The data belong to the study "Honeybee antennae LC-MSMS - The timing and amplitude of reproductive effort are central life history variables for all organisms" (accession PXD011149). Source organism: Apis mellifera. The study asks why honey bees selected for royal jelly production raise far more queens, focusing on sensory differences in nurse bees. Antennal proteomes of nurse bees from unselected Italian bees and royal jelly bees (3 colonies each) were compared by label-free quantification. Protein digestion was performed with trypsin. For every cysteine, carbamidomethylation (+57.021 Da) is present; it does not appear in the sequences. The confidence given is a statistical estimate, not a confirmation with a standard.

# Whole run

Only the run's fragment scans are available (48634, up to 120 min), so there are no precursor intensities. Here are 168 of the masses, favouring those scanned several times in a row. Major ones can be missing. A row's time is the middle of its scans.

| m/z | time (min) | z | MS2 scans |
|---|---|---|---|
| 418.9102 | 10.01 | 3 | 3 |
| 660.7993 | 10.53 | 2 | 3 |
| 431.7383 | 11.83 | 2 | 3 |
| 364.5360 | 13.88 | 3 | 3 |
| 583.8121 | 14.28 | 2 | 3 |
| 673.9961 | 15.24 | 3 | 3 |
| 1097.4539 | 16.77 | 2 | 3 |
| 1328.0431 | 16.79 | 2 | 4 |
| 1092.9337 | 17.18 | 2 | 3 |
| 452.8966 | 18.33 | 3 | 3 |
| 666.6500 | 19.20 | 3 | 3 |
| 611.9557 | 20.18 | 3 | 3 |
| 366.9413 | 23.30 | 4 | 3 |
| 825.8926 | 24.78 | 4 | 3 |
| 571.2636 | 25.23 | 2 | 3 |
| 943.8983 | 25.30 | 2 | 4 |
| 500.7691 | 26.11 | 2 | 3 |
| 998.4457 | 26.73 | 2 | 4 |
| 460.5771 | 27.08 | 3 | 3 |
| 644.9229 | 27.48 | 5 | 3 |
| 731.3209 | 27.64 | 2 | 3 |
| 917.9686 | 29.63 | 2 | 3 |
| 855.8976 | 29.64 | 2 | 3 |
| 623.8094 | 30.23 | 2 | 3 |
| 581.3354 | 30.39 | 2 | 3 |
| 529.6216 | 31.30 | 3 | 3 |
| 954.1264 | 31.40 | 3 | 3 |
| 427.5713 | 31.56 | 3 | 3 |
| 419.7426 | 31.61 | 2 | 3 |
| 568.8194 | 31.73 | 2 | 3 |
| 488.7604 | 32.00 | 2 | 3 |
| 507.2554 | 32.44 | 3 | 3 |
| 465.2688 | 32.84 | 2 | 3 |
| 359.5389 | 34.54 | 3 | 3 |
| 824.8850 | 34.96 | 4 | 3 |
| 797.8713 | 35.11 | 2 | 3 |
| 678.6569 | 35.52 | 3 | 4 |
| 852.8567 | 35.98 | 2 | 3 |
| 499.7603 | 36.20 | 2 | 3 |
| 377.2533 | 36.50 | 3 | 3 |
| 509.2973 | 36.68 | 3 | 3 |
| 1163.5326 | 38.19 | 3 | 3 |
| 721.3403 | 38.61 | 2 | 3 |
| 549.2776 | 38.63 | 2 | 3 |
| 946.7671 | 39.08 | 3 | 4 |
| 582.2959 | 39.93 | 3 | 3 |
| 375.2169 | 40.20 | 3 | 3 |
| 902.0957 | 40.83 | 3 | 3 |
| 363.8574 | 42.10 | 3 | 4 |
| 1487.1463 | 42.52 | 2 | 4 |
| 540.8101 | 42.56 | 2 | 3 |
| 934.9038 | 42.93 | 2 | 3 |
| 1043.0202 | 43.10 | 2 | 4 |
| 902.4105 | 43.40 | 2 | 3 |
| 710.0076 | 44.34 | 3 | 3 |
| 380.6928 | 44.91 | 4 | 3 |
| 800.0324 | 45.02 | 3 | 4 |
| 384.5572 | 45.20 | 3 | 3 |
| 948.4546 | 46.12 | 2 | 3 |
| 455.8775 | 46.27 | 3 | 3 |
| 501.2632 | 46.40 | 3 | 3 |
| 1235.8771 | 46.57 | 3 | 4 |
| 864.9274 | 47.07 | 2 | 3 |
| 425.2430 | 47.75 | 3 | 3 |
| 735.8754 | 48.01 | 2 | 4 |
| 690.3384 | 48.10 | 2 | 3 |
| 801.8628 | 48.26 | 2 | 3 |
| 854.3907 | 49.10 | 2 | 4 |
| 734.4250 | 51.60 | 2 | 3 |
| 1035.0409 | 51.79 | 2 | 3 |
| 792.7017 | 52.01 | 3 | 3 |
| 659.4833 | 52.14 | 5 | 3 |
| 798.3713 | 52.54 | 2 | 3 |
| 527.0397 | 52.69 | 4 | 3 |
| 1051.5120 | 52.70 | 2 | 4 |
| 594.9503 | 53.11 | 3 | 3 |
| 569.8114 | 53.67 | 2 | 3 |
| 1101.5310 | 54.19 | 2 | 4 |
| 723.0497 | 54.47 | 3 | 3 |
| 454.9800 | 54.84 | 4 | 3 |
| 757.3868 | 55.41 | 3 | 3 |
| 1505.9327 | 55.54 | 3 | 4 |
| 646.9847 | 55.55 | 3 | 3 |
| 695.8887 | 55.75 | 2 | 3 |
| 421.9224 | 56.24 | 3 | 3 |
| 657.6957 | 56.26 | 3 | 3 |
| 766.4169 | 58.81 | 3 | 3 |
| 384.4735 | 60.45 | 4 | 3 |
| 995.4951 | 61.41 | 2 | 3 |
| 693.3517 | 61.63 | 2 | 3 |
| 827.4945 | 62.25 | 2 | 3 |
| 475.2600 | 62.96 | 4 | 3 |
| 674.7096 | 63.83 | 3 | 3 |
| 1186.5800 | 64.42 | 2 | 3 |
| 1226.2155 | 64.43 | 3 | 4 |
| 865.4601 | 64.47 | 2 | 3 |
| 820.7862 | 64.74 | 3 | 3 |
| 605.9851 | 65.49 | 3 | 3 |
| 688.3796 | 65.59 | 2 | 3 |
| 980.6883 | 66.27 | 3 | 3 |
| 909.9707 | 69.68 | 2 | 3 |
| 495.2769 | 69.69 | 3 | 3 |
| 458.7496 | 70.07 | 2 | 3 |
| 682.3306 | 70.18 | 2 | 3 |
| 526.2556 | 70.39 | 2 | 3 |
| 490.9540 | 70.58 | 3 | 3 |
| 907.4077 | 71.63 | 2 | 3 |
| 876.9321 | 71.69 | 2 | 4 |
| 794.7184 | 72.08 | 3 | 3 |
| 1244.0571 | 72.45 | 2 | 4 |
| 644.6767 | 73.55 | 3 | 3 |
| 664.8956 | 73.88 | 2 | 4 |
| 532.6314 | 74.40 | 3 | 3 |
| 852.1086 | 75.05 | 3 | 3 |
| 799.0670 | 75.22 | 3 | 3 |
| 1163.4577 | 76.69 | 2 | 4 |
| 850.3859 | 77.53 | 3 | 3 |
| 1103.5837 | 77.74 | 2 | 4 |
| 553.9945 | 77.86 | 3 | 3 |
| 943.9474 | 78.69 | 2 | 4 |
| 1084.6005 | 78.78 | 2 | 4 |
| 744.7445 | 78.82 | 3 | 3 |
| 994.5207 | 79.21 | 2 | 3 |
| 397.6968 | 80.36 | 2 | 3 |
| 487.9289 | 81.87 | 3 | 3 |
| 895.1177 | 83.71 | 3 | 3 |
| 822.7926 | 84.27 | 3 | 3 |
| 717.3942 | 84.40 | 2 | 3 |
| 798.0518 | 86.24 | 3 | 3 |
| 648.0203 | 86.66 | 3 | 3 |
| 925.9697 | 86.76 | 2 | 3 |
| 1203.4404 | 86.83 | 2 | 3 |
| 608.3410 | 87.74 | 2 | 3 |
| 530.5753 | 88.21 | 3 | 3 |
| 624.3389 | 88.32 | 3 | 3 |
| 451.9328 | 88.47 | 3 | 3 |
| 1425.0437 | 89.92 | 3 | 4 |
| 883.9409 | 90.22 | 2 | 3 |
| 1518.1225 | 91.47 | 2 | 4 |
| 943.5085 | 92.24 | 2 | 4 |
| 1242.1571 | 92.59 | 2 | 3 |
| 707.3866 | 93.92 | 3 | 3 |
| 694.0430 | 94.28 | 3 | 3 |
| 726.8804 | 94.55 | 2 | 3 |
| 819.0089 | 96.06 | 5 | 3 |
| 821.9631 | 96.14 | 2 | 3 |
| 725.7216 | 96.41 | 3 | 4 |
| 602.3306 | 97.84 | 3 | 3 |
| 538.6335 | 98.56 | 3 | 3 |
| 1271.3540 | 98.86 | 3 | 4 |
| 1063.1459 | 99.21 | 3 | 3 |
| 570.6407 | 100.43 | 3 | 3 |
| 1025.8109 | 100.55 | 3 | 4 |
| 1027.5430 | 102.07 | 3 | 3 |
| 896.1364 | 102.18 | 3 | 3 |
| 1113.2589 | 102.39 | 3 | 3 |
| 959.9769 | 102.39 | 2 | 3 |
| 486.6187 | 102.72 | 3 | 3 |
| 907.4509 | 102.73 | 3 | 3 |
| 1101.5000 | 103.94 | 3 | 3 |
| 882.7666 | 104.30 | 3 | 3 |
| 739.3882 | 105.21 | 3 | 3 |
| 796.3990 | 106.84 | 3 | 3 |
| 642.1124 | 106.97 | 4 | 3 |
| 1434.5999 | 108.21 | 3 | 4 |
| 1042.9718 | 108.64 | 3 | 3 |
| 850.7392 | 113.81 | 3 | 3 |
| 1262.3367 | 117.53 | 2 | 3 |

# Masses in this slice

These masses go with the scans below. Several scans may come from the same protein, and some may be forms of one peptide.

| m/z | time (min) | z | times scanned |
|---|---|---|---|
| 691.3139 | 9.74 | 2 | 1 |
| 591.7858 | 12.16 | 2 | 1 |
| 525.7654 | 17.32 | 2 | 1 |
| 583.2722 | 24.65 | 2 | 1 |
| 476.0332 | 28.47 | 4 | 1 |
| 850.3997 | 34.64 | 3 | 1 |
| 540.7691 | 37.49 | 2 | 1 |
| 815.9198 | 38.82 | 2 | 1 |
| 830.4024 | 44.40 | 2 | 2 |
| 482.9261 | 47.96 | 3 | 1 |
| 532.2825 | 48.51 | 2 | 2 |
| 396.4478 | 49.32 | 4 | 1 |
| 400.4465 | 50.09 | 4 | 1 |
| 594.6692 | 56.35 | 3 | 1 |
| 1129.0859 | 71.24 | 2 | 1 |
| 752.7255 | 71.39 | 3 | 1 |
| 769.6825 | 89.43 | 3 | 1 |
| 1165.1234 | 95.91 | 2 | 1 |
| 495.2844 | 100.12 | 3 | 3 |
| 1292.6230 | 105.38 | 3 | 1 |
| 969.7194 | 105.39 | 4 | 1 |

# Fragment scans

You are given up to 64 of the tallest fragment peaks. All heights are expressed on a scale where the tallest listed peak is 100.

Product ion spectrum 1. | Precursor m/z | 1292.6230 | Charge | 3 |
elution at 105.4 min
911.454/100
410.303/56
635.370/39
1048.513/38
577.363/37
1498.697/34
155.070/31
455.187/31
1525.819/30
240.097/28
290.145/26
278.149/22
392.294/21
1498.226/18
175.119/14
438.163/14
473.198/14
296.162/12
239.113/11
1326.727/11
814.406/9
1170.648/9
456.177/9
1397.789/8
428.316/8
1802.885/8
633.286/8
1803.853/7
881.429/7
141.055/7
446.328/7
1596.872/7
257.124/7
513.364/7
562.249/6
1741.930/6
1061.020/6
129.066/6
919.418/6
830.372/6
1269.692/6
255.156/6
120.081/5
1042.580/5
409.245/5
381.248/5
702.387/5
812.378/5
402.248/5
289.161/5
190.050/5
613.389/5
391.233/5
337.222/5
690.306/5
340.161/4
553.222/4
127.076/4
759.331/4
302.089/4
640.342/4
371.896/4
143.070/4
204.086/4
Call: QQTDPPTIPVSELFSDGNFPIGQIMDHPPAAGIDDR
Chance of being right: 90%
From: Methionine aminopeptidase 2 (551771, A0A7M7R9Z3)
Annotation: 911.45 [y(9)], 1048.51 [y(10)], 455.19 [b(4)-H2O], 240.10 [b(2)-NH3], 290.15 [y(2)], 278.15 [internal-PPT-H2O], 1498.23 [y(28)(2+)], 175.12 [y(1)], 473.20 [b(4)], 296.16 [internal-PPT], 239.11 [b(2)-H2O], 814.41 [y(8)], 456.18 [b(4)-NH3], 1802.89 [y(17)], 881.43 [b(8)], 257.12 [b(2)], 1061.02 [y(20)(2+)], 129.07 [internal-AG], 120.08 [immonium F], 409.25 [internal-PPTI], 340.16 [b(3)-H2O], 553.22 [b(5)-NH3]

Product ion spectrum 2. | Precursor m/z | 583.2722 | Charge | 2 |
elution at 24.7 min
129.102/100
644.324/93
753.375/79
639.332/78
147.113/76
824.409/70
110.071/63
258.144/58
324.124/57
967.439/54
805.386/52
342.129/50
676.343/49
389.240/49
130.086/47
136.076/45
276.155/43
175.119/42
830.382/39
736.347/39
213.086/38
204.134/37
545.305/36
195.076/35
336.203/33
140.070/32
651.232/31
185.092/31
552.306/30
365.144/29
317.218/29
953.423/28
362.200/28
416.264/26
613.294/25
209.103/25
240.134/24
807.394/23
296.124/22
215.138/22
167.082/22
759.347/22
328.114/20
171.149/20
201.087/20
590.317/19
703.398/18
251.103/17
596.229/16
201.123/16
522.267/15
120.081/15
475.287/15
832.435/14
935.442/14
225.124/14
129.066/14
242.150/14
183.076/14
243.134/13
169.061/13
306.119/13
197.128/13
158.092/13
Call: [Gln->pyro-Glu]-QTEANSYLEK
Chance of being right: 99%
From: Proteasome subunit alpha type (LOC100578243, A0A7M7L1X5)
Annotation: 129.10 [y(1)-H2O], 753.38 [y(6)], 639.33 [y(5)], 147.11 [y(1)], 824.41 [y(7)], 258.14 [y(2)-H2O], 342.13 [b(3)], 389.24 [y(3)], 130.09 [y(1)-NH3], 136.08 [immonium Y], 276.16 [y(2)], 736.35 [y(6)-NH3], 213.09 [b(2)], 195.08 [b(2)-H2O], 185.09 [a(2)], 552.31 [y(4)], 365.14 [internal-NSY], 807.39 [y(7)-NH3], 215.14 [internal-LE-CO], 201.09 [internal-EA], 251.10 [internal-SY], 596.23 [b(6)-H2O], 935.44 [y(8)-H2O], 225.12 [internal-LE-H2O], 183.08 [internal-EA-H2O], 243.13 [internal-LE]

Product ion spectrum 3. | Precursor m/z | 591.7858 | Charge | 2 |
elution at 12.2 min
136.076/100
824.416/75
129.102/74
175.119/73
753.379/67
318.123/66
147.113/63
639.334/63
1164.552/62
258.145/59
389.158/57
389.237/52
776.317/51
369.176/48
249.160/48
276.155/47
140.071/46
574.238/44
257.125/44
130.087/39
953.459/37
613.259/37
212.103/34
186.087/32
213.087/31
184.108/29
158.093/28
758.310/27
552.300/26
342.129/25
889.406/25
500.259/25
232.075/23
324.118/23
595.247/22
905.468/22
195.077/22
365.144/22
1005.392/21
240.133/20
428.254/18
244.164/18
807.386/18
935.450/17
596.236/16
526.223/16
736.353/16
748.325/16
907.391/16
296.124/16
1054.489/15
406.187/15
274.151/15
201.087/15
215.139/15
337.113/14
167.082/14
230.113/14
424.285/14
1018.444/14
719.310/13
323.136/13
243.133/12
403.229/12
Relative to scan 2, this peptide measures about 17.03 Da heavier. The peaks in common include that scan's y(1), y(2), y(3), y(4), y(5), y(6) and y(7). Shifted by that mass: that scan's b(2) to 230.11.
Call: QTEANSYLEK
Chance of being right: 99%
From: Proteasome subunit alpha type (LOC100578243, A0A7M7L1X5)
Annotation: 136.08 [immonium Y], 824.42 [y(7)], 129.10 [y(1)-H2O], 753.38 [y(6)], 147.11 [y(1)], 639.33 [y(5)], 258.15 [y(2)-H2O], 389.24 [y(3)], 776.32 [b(7)-H2O], 276.16 [y(2)], 130.09 [y(1)-NH3], 953.46 [y(8)], 613.26 [b(6)-H2O], 212.10 [b(2)-H2O], 186.09 [internal-AN], 213.09 [b(2)-NH3], 158.09 [internal-AN-CO], 552.30 [y(4)], 342.13 [b(3)-NH3], 889.41 [b(8)-H2O], 365.14 [internal-NSY], 807.39 [y(7)-NH3], 935.45 [y(8)-H2O], 526.22 [b(5)-H2O], 736.35 [y(6)-NH3], 201.09 [internal-EA], 215.14 [internal-LE-CO], 230.11 [b(2)], 1018.44 [b(9)-H2O], 243.13 [internal-LE]

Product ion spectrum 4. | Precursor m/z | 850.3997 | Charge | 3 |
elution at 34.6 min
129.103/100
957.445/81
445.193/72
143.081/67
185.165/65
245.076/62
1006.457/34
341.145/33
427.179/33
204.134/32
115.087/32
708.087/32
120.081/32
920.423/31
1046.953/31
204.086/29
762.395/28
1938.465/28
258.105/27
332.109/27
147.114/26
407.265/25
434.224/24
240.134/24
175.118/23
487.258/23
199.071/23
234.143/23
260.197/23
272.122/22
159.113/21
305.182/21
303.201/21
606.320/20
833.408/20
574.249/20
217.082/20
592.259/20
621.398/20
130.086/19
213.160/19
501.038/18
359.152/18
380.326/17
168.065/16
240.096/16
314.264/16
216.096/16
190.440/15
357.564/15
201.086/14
Call: LVNEEKDEIVDEEDETGAVEASK picked at isotope +1
Chance of being right: 90%
From: Methionine aminopeptidase 2 (551771, A0A7M7R9Z3)
Annotation: 129.10 [y(1)-H2O], 957.45 [b(8)], 185.17 [a(2)], 1006.46 [y(10)], 1046.95 [y(19)(2+)], 762.40 [y(8)], 147.11 [y(1)], 434.22 [y(4)], 234.14 [y(2)], 305.18 [y(3)], 130.09 [y(1)-NH3], 213.16 [b(2)], 359.15 [internal-ETGA]

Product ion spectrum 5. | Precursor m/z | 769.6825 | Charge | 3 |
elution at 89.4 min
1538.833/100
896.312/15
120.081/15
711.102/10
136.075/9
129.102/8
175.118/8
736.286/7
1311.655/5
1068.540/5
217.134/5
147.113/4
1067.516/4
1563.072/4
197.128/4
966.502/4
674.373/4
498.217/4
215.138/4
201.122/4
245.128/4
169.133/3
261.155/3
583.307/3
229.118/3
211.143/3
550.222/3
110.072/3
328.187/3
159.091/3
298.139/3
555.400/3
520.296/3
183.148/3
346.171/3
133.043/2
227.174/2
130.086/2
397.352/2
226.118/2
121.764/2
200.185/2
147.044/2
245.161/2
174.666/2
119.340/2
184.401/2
Call: ISPEGVDIVLDCLCGEECNK
Chance of being right: 90%
From: Synaptic vesicle membrane protein VAT-1 homolog-like isoform X1 (409207, A0A7M7H0J4)
Annotation: 896.31 [y(7)], 129.10 [y(1)-H2O], 736.29 [y(6)], 147.11 [y(1)], 201.12 [b(2)], 261.16 [y(2)], 583.31 [b(6)], 550.22 [y(4)], 133.04 [immonium C(cam)], 130.09 [y(1)-NH3]

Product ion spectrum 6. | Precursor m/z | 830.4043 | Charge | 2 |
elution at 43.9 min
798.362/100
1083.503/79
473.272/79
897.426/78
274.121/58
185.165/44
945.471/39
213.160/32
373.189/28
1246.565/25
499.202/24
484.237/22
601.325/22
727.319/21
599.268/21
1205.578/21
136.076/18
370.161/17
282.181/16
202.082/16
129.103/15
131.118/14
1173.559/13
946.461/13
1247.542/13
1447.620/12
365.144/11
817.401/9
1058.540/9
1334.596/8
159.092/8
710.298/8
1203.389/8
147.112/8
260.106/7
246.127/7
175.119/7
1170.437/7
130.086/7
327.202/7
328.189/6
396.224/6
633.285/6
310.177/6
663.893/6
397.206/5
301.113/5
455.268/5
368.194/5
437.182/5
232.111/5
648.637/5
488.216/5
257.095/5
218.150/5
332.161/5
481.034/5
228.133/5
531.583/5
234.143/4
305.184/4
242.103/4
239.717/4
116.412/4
Call: VLNSYWVAQDSSYK
Chance of being right: 99%
From: Ribosomal protein L15 (413137, A0A7M7TFK8)
Annotation: 798.36 [y(7)], 1083.50 [y(9)], 897.43 [y(8)], 185.17 [a(2)], 213.16 [b(2)], 1246.57 [y(10)], 484.24 [y(4)], 727.32 [y(6)], 599.27 [y(5)], 136.08 [immonium Y], 202.08 [internal-NS], 129.10 [y(1)-H2O], 365.14 [internal-NSY], 159.09 [immonium W], 710.30 [y(6)-NH3], 147.11 [y(1)], 130.09 [y(1)-NH3], 327.20 [b(3)], 396.22 [b(4)-H2O], 310.18 [y(2)], 397.21 [y(3)], 437.18 [internal-SYW], 228.13 [internal-LN]
Further peaks fit a co-eluting peptide: LCVIDIGATDGAPAASK/2 at m/z 829.92, with 234.14 [y(2)], 274.12 [b(2)], 305.18 [y(3)], 373.19 [b(3)], 473.27 [y(5)], 601.33 [y(7)], 817.40 [y(9)], 1058.54 [y(12)]

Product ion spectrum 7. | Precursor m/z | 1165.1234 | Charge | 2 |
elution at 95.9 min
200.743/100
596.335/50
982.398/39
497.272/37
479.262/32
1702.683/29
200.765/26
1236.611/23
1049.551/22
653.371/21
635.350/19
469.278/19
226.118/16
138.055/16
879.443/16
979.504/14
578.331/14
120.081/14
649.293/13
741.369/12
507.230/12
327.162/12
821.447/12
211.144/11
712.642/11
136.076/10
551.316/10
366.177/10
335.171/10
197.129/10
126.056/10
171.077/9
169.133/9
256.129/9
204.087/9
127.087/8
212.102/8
Call: no peptide assigned

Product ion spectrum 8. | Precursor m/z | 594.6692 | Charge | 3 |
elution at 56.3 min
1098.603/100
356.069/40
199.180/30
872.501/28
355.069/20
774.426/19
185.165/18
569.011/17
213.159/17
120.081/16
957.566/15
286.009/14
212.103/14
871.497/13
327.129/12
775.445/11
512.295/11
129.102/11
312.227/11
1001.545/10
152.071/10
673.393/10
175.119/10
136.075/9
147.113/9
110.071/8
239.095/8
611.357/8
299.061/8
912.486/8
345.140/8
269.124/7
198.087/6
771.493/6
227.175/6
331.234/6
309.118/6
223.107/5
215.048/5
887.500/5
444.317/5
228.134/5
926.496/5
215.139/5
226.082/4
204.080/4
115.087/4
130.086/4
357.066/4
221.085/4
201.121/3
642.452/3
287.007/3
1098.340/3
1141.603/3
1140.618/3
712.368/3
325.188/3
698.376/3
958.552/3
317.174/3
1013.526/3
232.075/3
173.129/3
Call: LIENTIPNIYVHSIR
Chance of being right: 99%
From: Palmitoyl-protein thioesterase 1 (LOC551664, A0A7M7L6P4)
Annotation: 1098.60 [y(9)], 199.18 [a(2)], 774.43 [y(6)], 327.13 [internal-ENT-H2O], 512.30 [y(4)], 1001.55 [y(8)], 175.12 [y(1)], 136.08 [immonium Y], 110.07 [immonium H], 611.36 [y(5)], 345.14 [internal-ENT], 227.18 [b(2)], 887.50 [y(7)], 325.19 [internal-IPN]

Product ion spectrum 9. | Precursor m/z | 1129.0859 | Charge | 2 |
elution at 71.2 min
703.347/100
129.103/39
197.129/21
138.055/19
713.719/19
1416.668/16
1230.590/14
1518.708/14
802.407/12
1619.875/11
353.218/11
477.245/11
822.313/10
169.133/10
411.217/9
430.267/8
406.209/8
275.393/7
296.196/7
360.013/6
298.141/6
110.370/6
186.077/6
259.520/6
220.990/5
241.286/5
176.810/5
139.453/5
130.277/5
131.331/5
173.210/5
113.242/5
Call: IKPVVDSTWALEDVPEAMQK picked at isotope +1
Chance of being right: 90%
From: Synaptic vesicle membrane protein VAT-1 homolog-like isoform X1 (409207, A0A7M7H0J4)
Annotation: 129.10 [y(1)-H2O], 1416.67 [y(12)], 1230.59 [y(11)], 802.41 [y(7)], 477.25 [y(4)], 411.22 [internal-PVVD], 406.21 [y(3)], 296.20 [internal-PVV]

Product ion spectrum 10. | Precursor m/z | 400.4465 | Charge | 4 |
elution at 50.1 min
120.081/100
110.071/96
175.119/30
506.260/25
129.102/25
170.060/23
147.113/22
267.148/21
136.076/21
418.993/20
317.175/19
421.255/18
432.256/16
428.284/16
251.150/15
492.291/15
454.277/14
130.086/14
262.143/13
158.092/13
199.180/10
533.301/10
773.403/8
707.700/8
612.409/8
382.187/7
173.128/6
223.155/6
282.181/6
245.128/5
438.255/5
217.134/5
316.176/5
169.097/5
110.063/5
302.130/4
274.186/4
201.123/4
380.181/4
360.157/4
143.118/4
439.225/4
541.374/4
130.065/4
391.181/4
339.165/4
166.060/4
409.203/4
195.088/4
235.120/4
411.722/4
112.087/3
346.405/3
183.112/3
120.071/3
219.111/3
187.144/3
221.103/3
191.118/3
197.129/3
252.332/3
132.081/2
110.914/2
Call: HLM[Oxidation]YQHGSHAFVR
Chance of being right: 95%
From: Synaptic vesicle membrane protein VAT-1 homolog-like isoform X1 (409207, A0A7M7H0J4)
Annotation: 120.08 [immonium F], 110.07 [immonium H], 175.12 [y(1)], 136.08 [immonium Y], 421.26 [y(3)], 251.15 [b(2)], 492.29 [y(4)], 158.09 [y(1)-NH3], 773.40 [y(7)], 223.16 [a(2)], 274.19 [y(2)], 195.09 [internal-HG], 112.09 [immonium R-NH3], 219.11 [internal-AF], 191.12 [internal-AF-CO]

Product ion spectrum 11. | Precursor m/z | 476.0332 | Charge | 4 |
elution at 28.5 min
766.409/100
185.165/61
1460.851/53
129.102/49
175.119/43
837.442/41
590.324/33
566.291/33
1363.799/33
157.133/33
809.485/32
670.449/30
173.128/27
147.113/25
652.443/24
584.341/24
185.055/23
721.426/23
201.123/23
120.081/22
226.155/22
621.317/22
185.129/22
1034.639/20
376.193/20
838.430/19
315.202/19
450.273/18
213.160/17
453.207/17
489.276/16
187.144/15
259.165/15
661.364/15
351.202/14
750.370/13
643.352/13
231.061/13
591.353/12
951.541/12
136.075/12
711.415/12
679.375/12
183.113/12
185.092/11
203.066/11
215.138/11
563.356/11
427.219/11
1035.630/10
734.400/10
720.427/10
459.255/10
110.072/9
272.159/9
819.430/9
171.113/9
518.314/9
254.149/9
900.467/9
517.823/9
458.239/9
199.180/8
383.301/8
Call: IVLDPSLEPKPKPATPAK
Chance of being right: 90%
From: Synaptic vesicle membrane protein VAT-1 homolog-like isoform X1 (409207, A0A7M7H0J4)
Annotation: 185.17 [a(2)], 1460.85 [y(14)], 129.10 [y(1)-H2O], 1363.80 [y(13)], 809.49 [y(8)], 147.11 [y(1)], 584.34 [y(6)], 201.12 [y(2)-NH3], 1034.64 [y(10)], 315.20 [y(3)], 213.16 [b(2)], 427.22 [internal-PSLE], 720.43 [b(7)-H2O], 517.82 [y(10)(2+)]
Further peaks fit a co-eluting peptide: IASLLYDR/2 at m/z 475.77, with 175.12 [y(1)], 185.13 [b(2)], 272.16 [b(3)], 453.21 [y(3)], 566.29 [y(4)], 679.38 [y(5)], 766.41 [y(6)], 837.44 [y(7)]

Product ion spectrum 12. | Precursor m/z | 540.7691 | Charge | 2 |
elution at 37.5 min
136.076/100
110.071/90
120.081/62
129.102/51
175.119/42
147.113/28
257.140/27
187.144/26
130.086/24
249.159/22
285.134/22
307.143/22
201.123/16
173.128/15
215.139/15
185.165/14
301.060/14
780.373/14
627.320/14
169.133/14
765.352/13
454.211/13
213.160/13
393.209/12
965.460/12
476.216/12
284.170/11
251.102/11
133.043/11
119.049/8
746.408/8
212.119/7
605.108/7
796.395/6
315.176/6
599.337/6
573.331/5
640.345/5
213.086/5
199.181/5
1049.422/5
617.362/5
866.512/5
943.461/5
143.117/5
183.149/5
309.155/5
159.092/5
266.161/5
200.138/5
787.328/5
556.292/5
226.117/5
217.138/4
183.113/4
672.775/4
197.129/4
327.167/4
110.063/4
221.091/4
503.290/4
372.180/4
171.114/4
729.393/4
Call: HFGTLAFCK
Chance of being right: 99%
From: Methionine aminopeptidase 2 (551771, A0A7M7R9Z3)
Annotation: 110.07 [immonium H], 120.08 [immonium F], 129.10 [y(1)-H2O], 147.11 [y(1)], 257.14 [a(2)], 130.09 [y(1)-NH3], 285.13 [b(2)], 307.14 [y(2)], 627.32 [b(6)], 454.21 [y(3)], 133.04 [immonium C(cam)], 796.40 [y(7)], 943.46 [y(8)], 556.29 [b(5)]

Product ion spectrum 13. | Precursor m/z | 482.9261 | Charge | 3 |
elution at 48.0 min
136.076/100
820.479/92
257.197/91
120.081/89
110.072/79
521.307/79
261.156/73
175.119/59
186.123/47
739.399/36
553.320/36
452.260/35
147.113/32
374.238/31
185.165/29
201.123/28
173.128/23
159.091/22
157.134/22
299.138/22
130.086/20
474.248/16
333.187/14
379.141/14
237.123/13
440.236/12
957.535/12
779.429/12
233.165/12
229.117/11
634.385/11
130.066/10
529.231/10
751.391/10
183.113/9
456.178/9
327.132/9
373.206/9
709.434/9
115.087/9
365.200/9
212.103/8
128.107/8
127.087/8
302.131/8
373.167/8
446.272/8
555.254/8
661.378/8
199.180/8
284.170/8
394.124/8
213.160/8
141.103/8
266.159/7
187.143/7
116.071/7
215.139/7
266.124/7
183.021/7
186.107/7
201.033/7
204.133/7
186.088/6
Call: YYEVILVDPAHK
Chance of being right: 99%
From: Ribosomal protein L15 (413137, A0A7M7TFK8)
Annotation: 136.08 [immonium Y], 110.07 [immonium H], 452.26 [y(4)], 147.11 [y(1)], 299.14 [a(2)], 130.09 [y(1)-NH3], 779.43 [y(7)], 456.18 [b(3)], 327.13 [b(2)], 555.25 [b(4)], 284.17 [y(2)], 266.16 [y(2)-H2O]

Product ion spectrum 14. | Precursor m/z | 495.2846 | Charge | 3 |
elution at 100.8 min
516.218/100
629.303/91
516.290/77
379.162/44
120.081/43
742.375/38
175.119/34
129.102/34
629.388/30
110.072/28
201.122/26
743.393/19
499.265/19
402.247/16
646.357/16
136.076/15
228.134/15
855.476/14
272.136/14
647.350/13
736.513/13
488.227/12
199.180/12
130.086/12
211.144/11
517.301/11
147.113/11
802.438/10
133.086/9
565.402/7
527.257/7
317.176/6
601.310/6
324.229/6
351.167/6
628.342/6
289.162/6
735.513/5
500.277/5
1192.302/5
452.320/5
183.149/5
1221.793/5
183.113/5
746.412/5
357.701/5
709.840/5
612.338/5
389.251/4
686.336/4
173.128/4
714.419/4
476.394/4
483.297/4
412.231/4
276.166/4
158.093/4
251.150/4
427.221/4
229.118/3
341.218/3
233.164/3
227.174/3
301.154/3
Call: unassigned

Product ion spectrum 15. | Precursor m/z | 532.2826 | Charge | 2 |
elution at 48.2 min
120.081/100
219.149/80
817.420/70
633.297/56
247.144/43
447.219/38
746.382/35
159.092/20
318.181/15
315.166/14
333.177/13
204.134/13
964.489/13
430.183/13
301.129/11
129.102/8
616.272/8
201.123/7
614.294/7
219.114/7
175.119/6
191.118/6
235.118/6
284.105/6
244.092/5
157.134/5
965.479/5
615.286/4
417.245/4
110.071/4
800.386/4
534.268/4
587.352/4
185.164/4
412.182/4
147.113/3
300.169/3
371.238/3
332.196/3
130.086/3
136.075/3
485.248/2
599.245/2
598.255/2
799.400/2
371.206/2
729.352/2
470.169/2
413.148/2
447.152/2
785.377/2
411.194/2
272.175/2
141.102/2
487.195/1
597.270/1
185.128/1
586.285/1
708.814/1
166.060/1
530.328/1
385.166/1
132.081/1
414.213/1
Call: VFALWNEGK
Chance of being right: 99%
From: Synaptic vesicle membrane protein VAT-1 homolog-like isoform X1 (409207, A0A7M7H0J4)
Annotation: 120.08 [immonium F], 219.15 [a(2)], 817.42 [y(7)], 633.30 [y(5)], 247.14 [b(2)], 447.22 [y(4)], 746.38 [y(6)], 159.09 [immonium W], 318.18 [b(3)], 315.17 [y(3)-H2O], 333.18 [y(3)], 204.13 [y(2)], 964.49 [y(8)], 301.13 [internal-WN], 129.10 [y(1)-H2O], 616.27 [y(5)-NH3], 219.11 [internal-FA], 191.12 [internal-FA-CO], 244.09 [internal-NE], 157.13 [internal-AL-CO], 615.29 [y(5)-H2O], 800.39 [y(7)-NH3], 147.11 [y(1)], 300.17 [b(3)-H2O], 332.20 [internal-FAL], 130.09 [y(1)-NH3], 485.25 [internal-ALWN], 371.21 [internal-ALW], 729.35 [y(6)-NH3], 487.20 [internal-WNEG], 185.13 [internal-AL], 414.21 [internal-LWN]

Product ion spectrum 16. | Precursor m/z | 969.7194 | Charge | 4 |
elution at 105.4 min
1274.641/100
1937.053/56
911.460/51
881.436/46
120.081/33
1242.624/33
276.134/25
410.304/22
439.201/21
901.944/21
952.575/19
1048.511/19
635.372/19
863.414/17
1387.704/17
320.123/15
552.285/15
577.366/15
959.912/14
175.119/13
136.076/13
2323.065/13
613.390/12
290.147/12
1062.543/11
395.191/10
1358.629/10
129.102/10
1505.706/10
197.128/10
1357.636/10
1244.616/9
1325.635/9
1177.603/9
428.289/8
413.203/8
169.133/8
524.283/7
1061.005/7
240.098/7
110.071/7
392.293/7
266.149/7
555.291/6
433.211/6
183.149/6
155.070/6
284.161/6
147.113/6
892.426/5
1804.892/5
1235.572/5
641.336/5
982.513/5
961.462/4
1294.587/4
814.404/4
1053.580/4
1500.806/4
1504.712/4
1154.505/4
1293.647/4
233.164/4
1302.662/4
Same neutral mass as scan 1, at another charge and at about the same time. The peaks in common include scan 1's b(8), y(1), y(2), y(8), y(9), y(10) and y(20)(2+).
Call: QQTDPPTIPVSELFSDGNFPIGQIMDHPPAAGIDDR
Chance of being right: 90%
From: Methionine aminopeptidase 2 (551771, A0A7M7R9Z3)
Annotation: 911.46 [y(9)], 881.44 [b(8)], 120.08 [immonium F], 901.94 [y(17)(2+)], 1048.51 [y(10)], 863.41 [b(8)-H2O], 175.12 [y(1)], 2323.07 [y(22)], 290.15 [y(2)], 413.20 [internal-PVSE], 1061.01 [y(20)(2+)], 240.10 [b(2)-NH3], 110.07 [immonium H], 266.15 [internal-PPA], 284.16 [internal-PVS], 1235.57 [y(23)(2+)], 961.46 [b(9)-NH3], 1294.59 [y(12)], 814.40 [y(8)], 1293.65 [b(12)]

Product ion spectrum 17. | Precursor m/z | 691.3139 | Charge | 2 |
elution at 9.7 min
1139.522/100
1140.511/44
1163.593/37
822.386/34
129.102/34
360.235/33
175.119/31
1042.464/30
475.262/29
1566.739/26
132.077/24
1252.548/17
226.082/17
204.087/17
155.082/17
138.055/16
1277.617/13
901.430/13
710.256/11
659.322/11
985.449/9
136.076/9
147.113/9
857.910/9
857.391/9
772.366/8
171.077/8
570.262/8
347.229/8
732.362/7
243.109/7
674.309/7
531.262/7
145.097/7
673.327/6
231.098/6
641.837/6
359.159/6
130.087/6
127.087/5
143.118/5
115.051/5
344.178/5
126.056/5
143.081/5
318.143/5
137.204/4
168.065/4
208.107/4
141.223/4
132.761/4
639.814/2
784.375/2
Call: NQPGYYQNQNR
Chance of being right: 99%
From: Eukaryotic translation initiation factor 4 gamma 2 (LOC411154, A0A7M7L7W3)
Annotation: 1139.52 [y(9)], 822.39 [y(6)], 175.12 [y(1)], 1042.46 [y(8)], 226.08 [b(2)-NH3], 659.32 [y(5)], 985.45 [y(7)], 136.08 [immonium Y], 570.26 [y(9)(2+)], 243.11 [b(2)], 531.26 [y(4)], 318.14 [internal-PGY]

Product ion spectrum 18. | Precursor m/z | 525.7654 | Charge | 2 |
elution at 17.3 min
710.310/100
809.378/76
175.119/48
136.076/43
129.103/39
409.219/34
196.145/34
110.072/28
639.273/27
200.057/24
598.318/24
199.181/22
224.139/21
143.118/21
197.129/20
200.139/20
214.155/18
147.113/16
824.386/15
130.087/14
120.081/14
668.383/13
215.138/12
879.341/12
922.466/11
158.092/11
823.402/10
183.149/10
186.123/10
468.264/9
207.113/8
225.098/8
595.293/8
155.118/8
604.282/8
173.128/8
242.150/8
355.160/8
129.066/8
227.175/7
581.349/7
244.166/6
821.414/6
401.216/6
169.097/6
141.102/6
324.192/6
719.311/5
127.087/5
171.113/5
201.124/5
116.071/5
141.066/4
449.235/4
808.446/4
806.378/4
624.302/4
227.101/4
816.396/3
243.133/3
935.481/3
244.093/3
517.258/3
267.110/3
Call: QLVADDYAR
Chance of being right: 99%
From: Alpha-mannosidase (LOC552249, A0A7M7MKD5)
Annotation: 710.31 [y(6)], 809.38 [y(7)], 175.12 [y(1)], 136.08 [immonium Y], 409.22 [y(3)], 639.27 [y(5)], 224.14 [b(2)-H2O], 143.12 [internal-VA-CO], 214.16 [a(2)], 922.47 [y(8)], 158.09 [y(1)-NH3], 242.15 [b(2)], 324.19 [b(3)-NH3], 171.11 [internal-VA], 624.30 [b(6)-H2O]

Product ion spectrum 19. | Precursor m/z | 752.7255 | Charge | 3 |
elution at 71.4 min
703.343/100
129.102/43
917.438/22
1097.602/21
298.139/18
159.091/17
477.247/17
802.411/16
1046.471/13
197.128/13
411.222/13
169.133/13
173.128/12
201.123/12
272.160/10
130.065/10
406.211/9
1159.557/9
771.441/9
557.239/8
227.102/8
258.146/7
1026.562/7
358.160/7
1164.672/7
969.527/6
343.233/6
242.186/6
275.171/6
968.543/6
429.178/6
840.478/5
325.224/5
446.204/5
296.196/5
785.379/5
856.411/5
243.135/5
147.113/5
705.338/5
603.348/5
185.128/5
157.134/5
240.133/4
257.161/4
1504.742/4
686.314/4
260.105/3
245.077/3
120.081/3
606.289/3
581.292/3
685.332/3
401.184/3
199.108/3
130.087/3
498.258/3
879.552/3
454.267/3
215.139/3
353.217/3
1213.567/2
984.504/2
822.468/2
Call: IKPVVDSTWALEDVPEAMQK
Chance of being right: 99%
From: Synaptic vesicle membrane protein VAT-1 homolog-like isoform X1 (409207, A0A7M7H0J4)
Annotation: 703.34 [y(6)], 129.10 [y(1)-H2O], 917.44 [y(8)], 1097.60 [b(10)], 298.14 [internal-PEA], 159.09 [immonium W], 477.25 [y(4)], 802.41 [y(7)], 1046.47 [y(9)], 197.13 [internal-PV], 411.22 [internal-PVVD], 169.13 [internal-PV-CO], 406.21 [y(3)], 1159.56 [y(10)], 557.24 [internal-PEAMQ], 227.10 [internal-PE], 258.15 [y(2)-NH3], 1026.56 [b(9)], 358.16 [internal-LED], 242.19 [b(2)], 275.17 [y(2)], 429.18 [internal-PEAM], 840.48 [b(8)], 325.22 [internal-KPV], 446.20 [internal-STWA], 296.20 [internal-PVV], 785.38 [y(7)-NH3], 243.14 [internal-LE], 147.11 [y(1)], 185.13 [internal-AL], 157.13 [internal-AL-CO], 257.16 [y(2)-H2O], 686.31 [y(6)-NH3], 260.11 [internal-MQ], 245.08 [internal-ED], 606.29 [y(5)], 685.33 [y(6)-H2O], 199.11 [internal-PE-CO], 130.09 [y(1)-NH3], 498.26 [internal-PVVDS], 215.14 [internal-LE-CO], 1213.57 [y(11)-NH3], 822.47 [b(8)-H2O]
Further peaks fit a co-eluting peptide: TVAVPVEKPVPVTVPVKVPVPVPAPYPVK/4 at m/z 751.46, with 201.12 [b(2)], 272.16 [b(3)], 343.23 [y(3)], 603.35 [y(5)], 771.44 [y(7)]

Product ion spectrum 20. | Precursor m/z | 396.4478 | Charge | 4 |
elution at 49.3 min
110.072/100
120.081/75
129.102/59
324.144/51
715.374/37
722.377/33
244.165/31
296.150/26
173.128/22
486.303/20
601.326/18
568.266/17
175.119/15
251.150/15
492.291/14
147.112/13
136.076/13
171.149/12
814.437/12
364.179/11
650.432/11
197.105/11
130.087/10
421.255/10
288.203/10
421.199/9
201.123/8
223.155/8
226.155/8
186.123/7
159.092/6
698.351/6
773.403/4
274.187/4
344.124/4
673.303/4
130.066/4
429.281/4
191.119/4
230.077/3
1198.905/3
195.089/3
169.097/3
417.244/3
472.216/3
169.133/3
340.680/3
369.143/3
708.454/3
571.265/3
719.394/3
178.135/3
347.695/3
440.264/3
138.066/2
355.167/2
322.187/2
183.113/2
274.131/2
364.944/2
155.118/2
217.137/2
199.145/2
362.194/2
Against scan 10, the neutral mass is about 15.99 Da lighter. Shared peaks include scan 10's b(2), y(1), y(2), y(3), y(4) and y(7).
Call: HLMYQHGSHAFVR
Chance of being right: 99%
From: Synaptic vesicle membrane protein VAT-1 homolog-like isoform X1 (409207, A0A7M7H0J4)
Annotation: 110.07 [immonium H], 120.08 [immonium F], 175.12 [y(1)], 251.15 [b(2)], 492.29 [y(4)], 136.08 [immonium Y], 364.18 [b(3)-H2O], 421.26 [y(3)], 223.16 [a(2)], 773.40 [y(7)], 274.19 [y(2)], 673.30 [b(5)]
Further peaks fit a co-eluting peptide: HWPFTVVNDGGKPK/4 at m/z 396.21, with 147.11 [y(1)], 244.17 [y(2)], 324.14 [b(2)], 421.20 [b(3)], 429.28 [y(4)], 486.30 [y(5)], 568.27 [b(4)], 601.33 [y(6)], 715.37 [y(7)], 814.44 [y(8)]

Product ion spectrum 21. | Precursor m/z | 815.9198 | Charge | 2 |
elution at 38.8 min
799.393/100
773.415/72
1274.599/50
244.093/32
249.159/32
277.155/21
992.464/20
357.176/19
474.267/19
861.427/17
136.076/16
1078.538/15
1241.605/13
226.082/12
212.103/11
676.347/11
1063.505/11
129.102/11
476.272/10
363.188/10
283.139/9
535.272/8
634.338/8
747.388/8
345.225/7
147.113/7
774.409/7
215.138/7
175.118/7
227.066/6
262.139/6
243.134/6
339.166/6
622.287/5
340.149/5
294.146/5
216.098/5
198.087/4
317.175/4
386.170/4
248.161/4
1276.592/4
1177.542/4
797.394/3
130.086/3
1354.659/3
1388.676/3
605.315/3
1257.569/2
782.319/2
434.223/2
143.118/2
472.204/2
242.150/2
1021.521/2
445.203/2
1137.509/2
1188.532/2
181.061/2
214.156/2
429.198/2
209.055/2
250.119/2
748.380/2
Call: YILYGSSNVVTGETK
Chance of being right: 99%
From: Synaptic vesicle membrane protein VAT-1 homolog-like isoform X1 (409207, A0A7M7H0J4)
Annotation: 249.16 [a(2)], 277.16 [b(2)], 136.08 [immonium Y], 1078.54 [y(11)], 1241.61 [y(12)], 129.10 [y(1)-H2O], 535.27 [y(5)], 634.34 [y(6)], 147.11 [y(1)], 248.16 [y(2)], 130.09 [y(1)-NH3], 1354.66 [y(13)], 434.22 [y(4)], 1021.52 [y(10)]
Further peaks fit a co-eluting peptide: QDLPNAMNAAEITDK/2 at m/z 815.89, with 244.09 [b(2)], 262.14 [y(2)], 357.18 [b(3)], 363.19 [y(3)], 476.27 [y(4)], 605.32 [y(5)], 676.35 [y(6)], 747.39 [y(7)], 861.43 [y(8)], 1063.51 [y(10)], 1274.60 [y(12)]

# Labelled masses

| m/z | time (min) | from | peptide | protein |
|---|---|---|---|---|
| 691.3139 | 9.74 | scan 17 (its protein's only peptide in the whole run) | NQPGYYQNQNR | Eukaryotic translation initiation factor 4 gamma 2 (A0A7M7L7W3) (rests on one peptide) |
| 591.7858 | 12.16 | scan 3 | QTEANSYLEK | Proteasome subunit alpha type (A0A7M7L1X5) |
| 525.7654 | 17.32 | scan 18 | QLVADDYAR | Alpha-mannosidase (A0A7M7MKD5) |
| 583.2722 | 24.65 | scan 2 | [Gln->pyro-Glu]-QTEANSYLEK | Proteasome subunit alpha type (A0A7M7L1X5) |
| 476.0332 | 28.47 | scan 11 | IVLDPSLEPKPKPATPAK | Synaptic vesicle membrane protein VAT-1 homolog-like isoform X1 (A0A7M7H0J4) |
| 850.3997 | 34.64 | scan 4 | LVNEEKDEIVDEEDETGAVEASK picked at isotope +1 | Methionine aminopeptidase 2 (A0A7M7R9Z3) |
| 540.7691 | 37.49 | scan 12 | HFGTLAFCK | Methionine aminopeptidase 2 (A0A7M7R9Z3) |
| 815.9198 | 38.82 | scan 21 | YILYGSSNVVTGETK | Synaptic vesicle membrane protein VAT-1 homolog-like isoform X1 (A0A7M7H0J4) |
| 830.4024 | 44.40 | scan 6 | VLNSYWVAQDSSYK | Ribosomal protein L15 (A0A7M7TFK8) |
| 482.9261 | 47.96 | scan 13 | YYEVILVDPAHK | Ribosomal protein L15 (A0A7M7TFK8) |
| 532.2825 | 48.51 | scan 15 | VFALWNEGK | Synaptic vesicle membrane protein VAT-1 homolog-like isoform X1 (A0A7M7H0J4) |
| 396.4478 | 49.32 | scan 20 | HLMYQHGSHAFVR | Synaptic vesicle membrane protein VAT-1 homolog-like isoform X1 (A0A7M7H0J4) |
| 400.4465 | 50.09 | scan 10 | HLM[Oxidation]YQHGSHAFVR | Synaptic vesicle membrane protein VAT-1 homolog-like isoform X1 (A0A7M7H0J4) |
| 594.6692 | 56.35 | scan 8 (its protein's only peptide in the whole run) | LIENTIPNIYVHSIR | Palmitoyl-protein thioesterase 1 (A0A7M7L6P4) (rests on one peptide) |
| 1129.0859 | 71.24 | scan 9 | IKPVVDSTWALEDVPEAMQK picked at isotope +1 | Synaptic vesicle membrane protein VAT-1 homolog-like isoform X1 (A0A7M7H0J4) |
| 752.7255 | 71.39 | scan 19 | IKPVVDSTWALEDVPEAMQK | Synaptic vesicle membrane protein VAT-1 homolog-like isoform X1 (A0A7M7H0J4) |
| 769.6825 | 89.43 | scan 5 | ISPEGVDIVLDCLCGEECNK | Synaptic vesicle membrane protein VAT-1 homolog-like isoform X1 (A0A7M7H0J4) |
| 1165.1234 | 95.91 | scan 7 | unknown | - |
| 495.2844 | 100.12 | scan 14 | unknown | - |
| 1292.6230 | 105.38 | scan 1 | QQTDPPTIPVSELFSDGNFPIGQIMDHPPAAGIDDR | Methionine aminopeptidase 2 (A0A7M7R9Z3) |
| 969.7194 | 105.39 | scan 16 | QQTDPPTIPVSELFSDGNFPIGQIMDHPPAAGIDDR | Methionine aminopeptidase 2 (A0A7M7R9Z3) |

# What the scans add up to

- Scans 1, 4, 12 and 16: 3 peptides of Methionine aminopeptidase 2 (551771, A0A7M7R9Z3). These scans cover residues 15-37, 105-140 and 405-413 of its 474 residues.
- Scans 5, 9, 10, 11, 15, 19, 20 and 21: 6 peptides of Synaptic vesicle membrane protein VAT-1 homolog-like isoform X1 (409207, A0A7M7H0J4). These scans cover residues 267-286, 297-311, 345-357, 363-391 and 401-418 of its 471 residues.
- Scans 6 and 13: 2 peptides of Ribosomal protein L15 (413137, A0A7M7TFK8). These scans cover residues 115-140 of its 204 residues.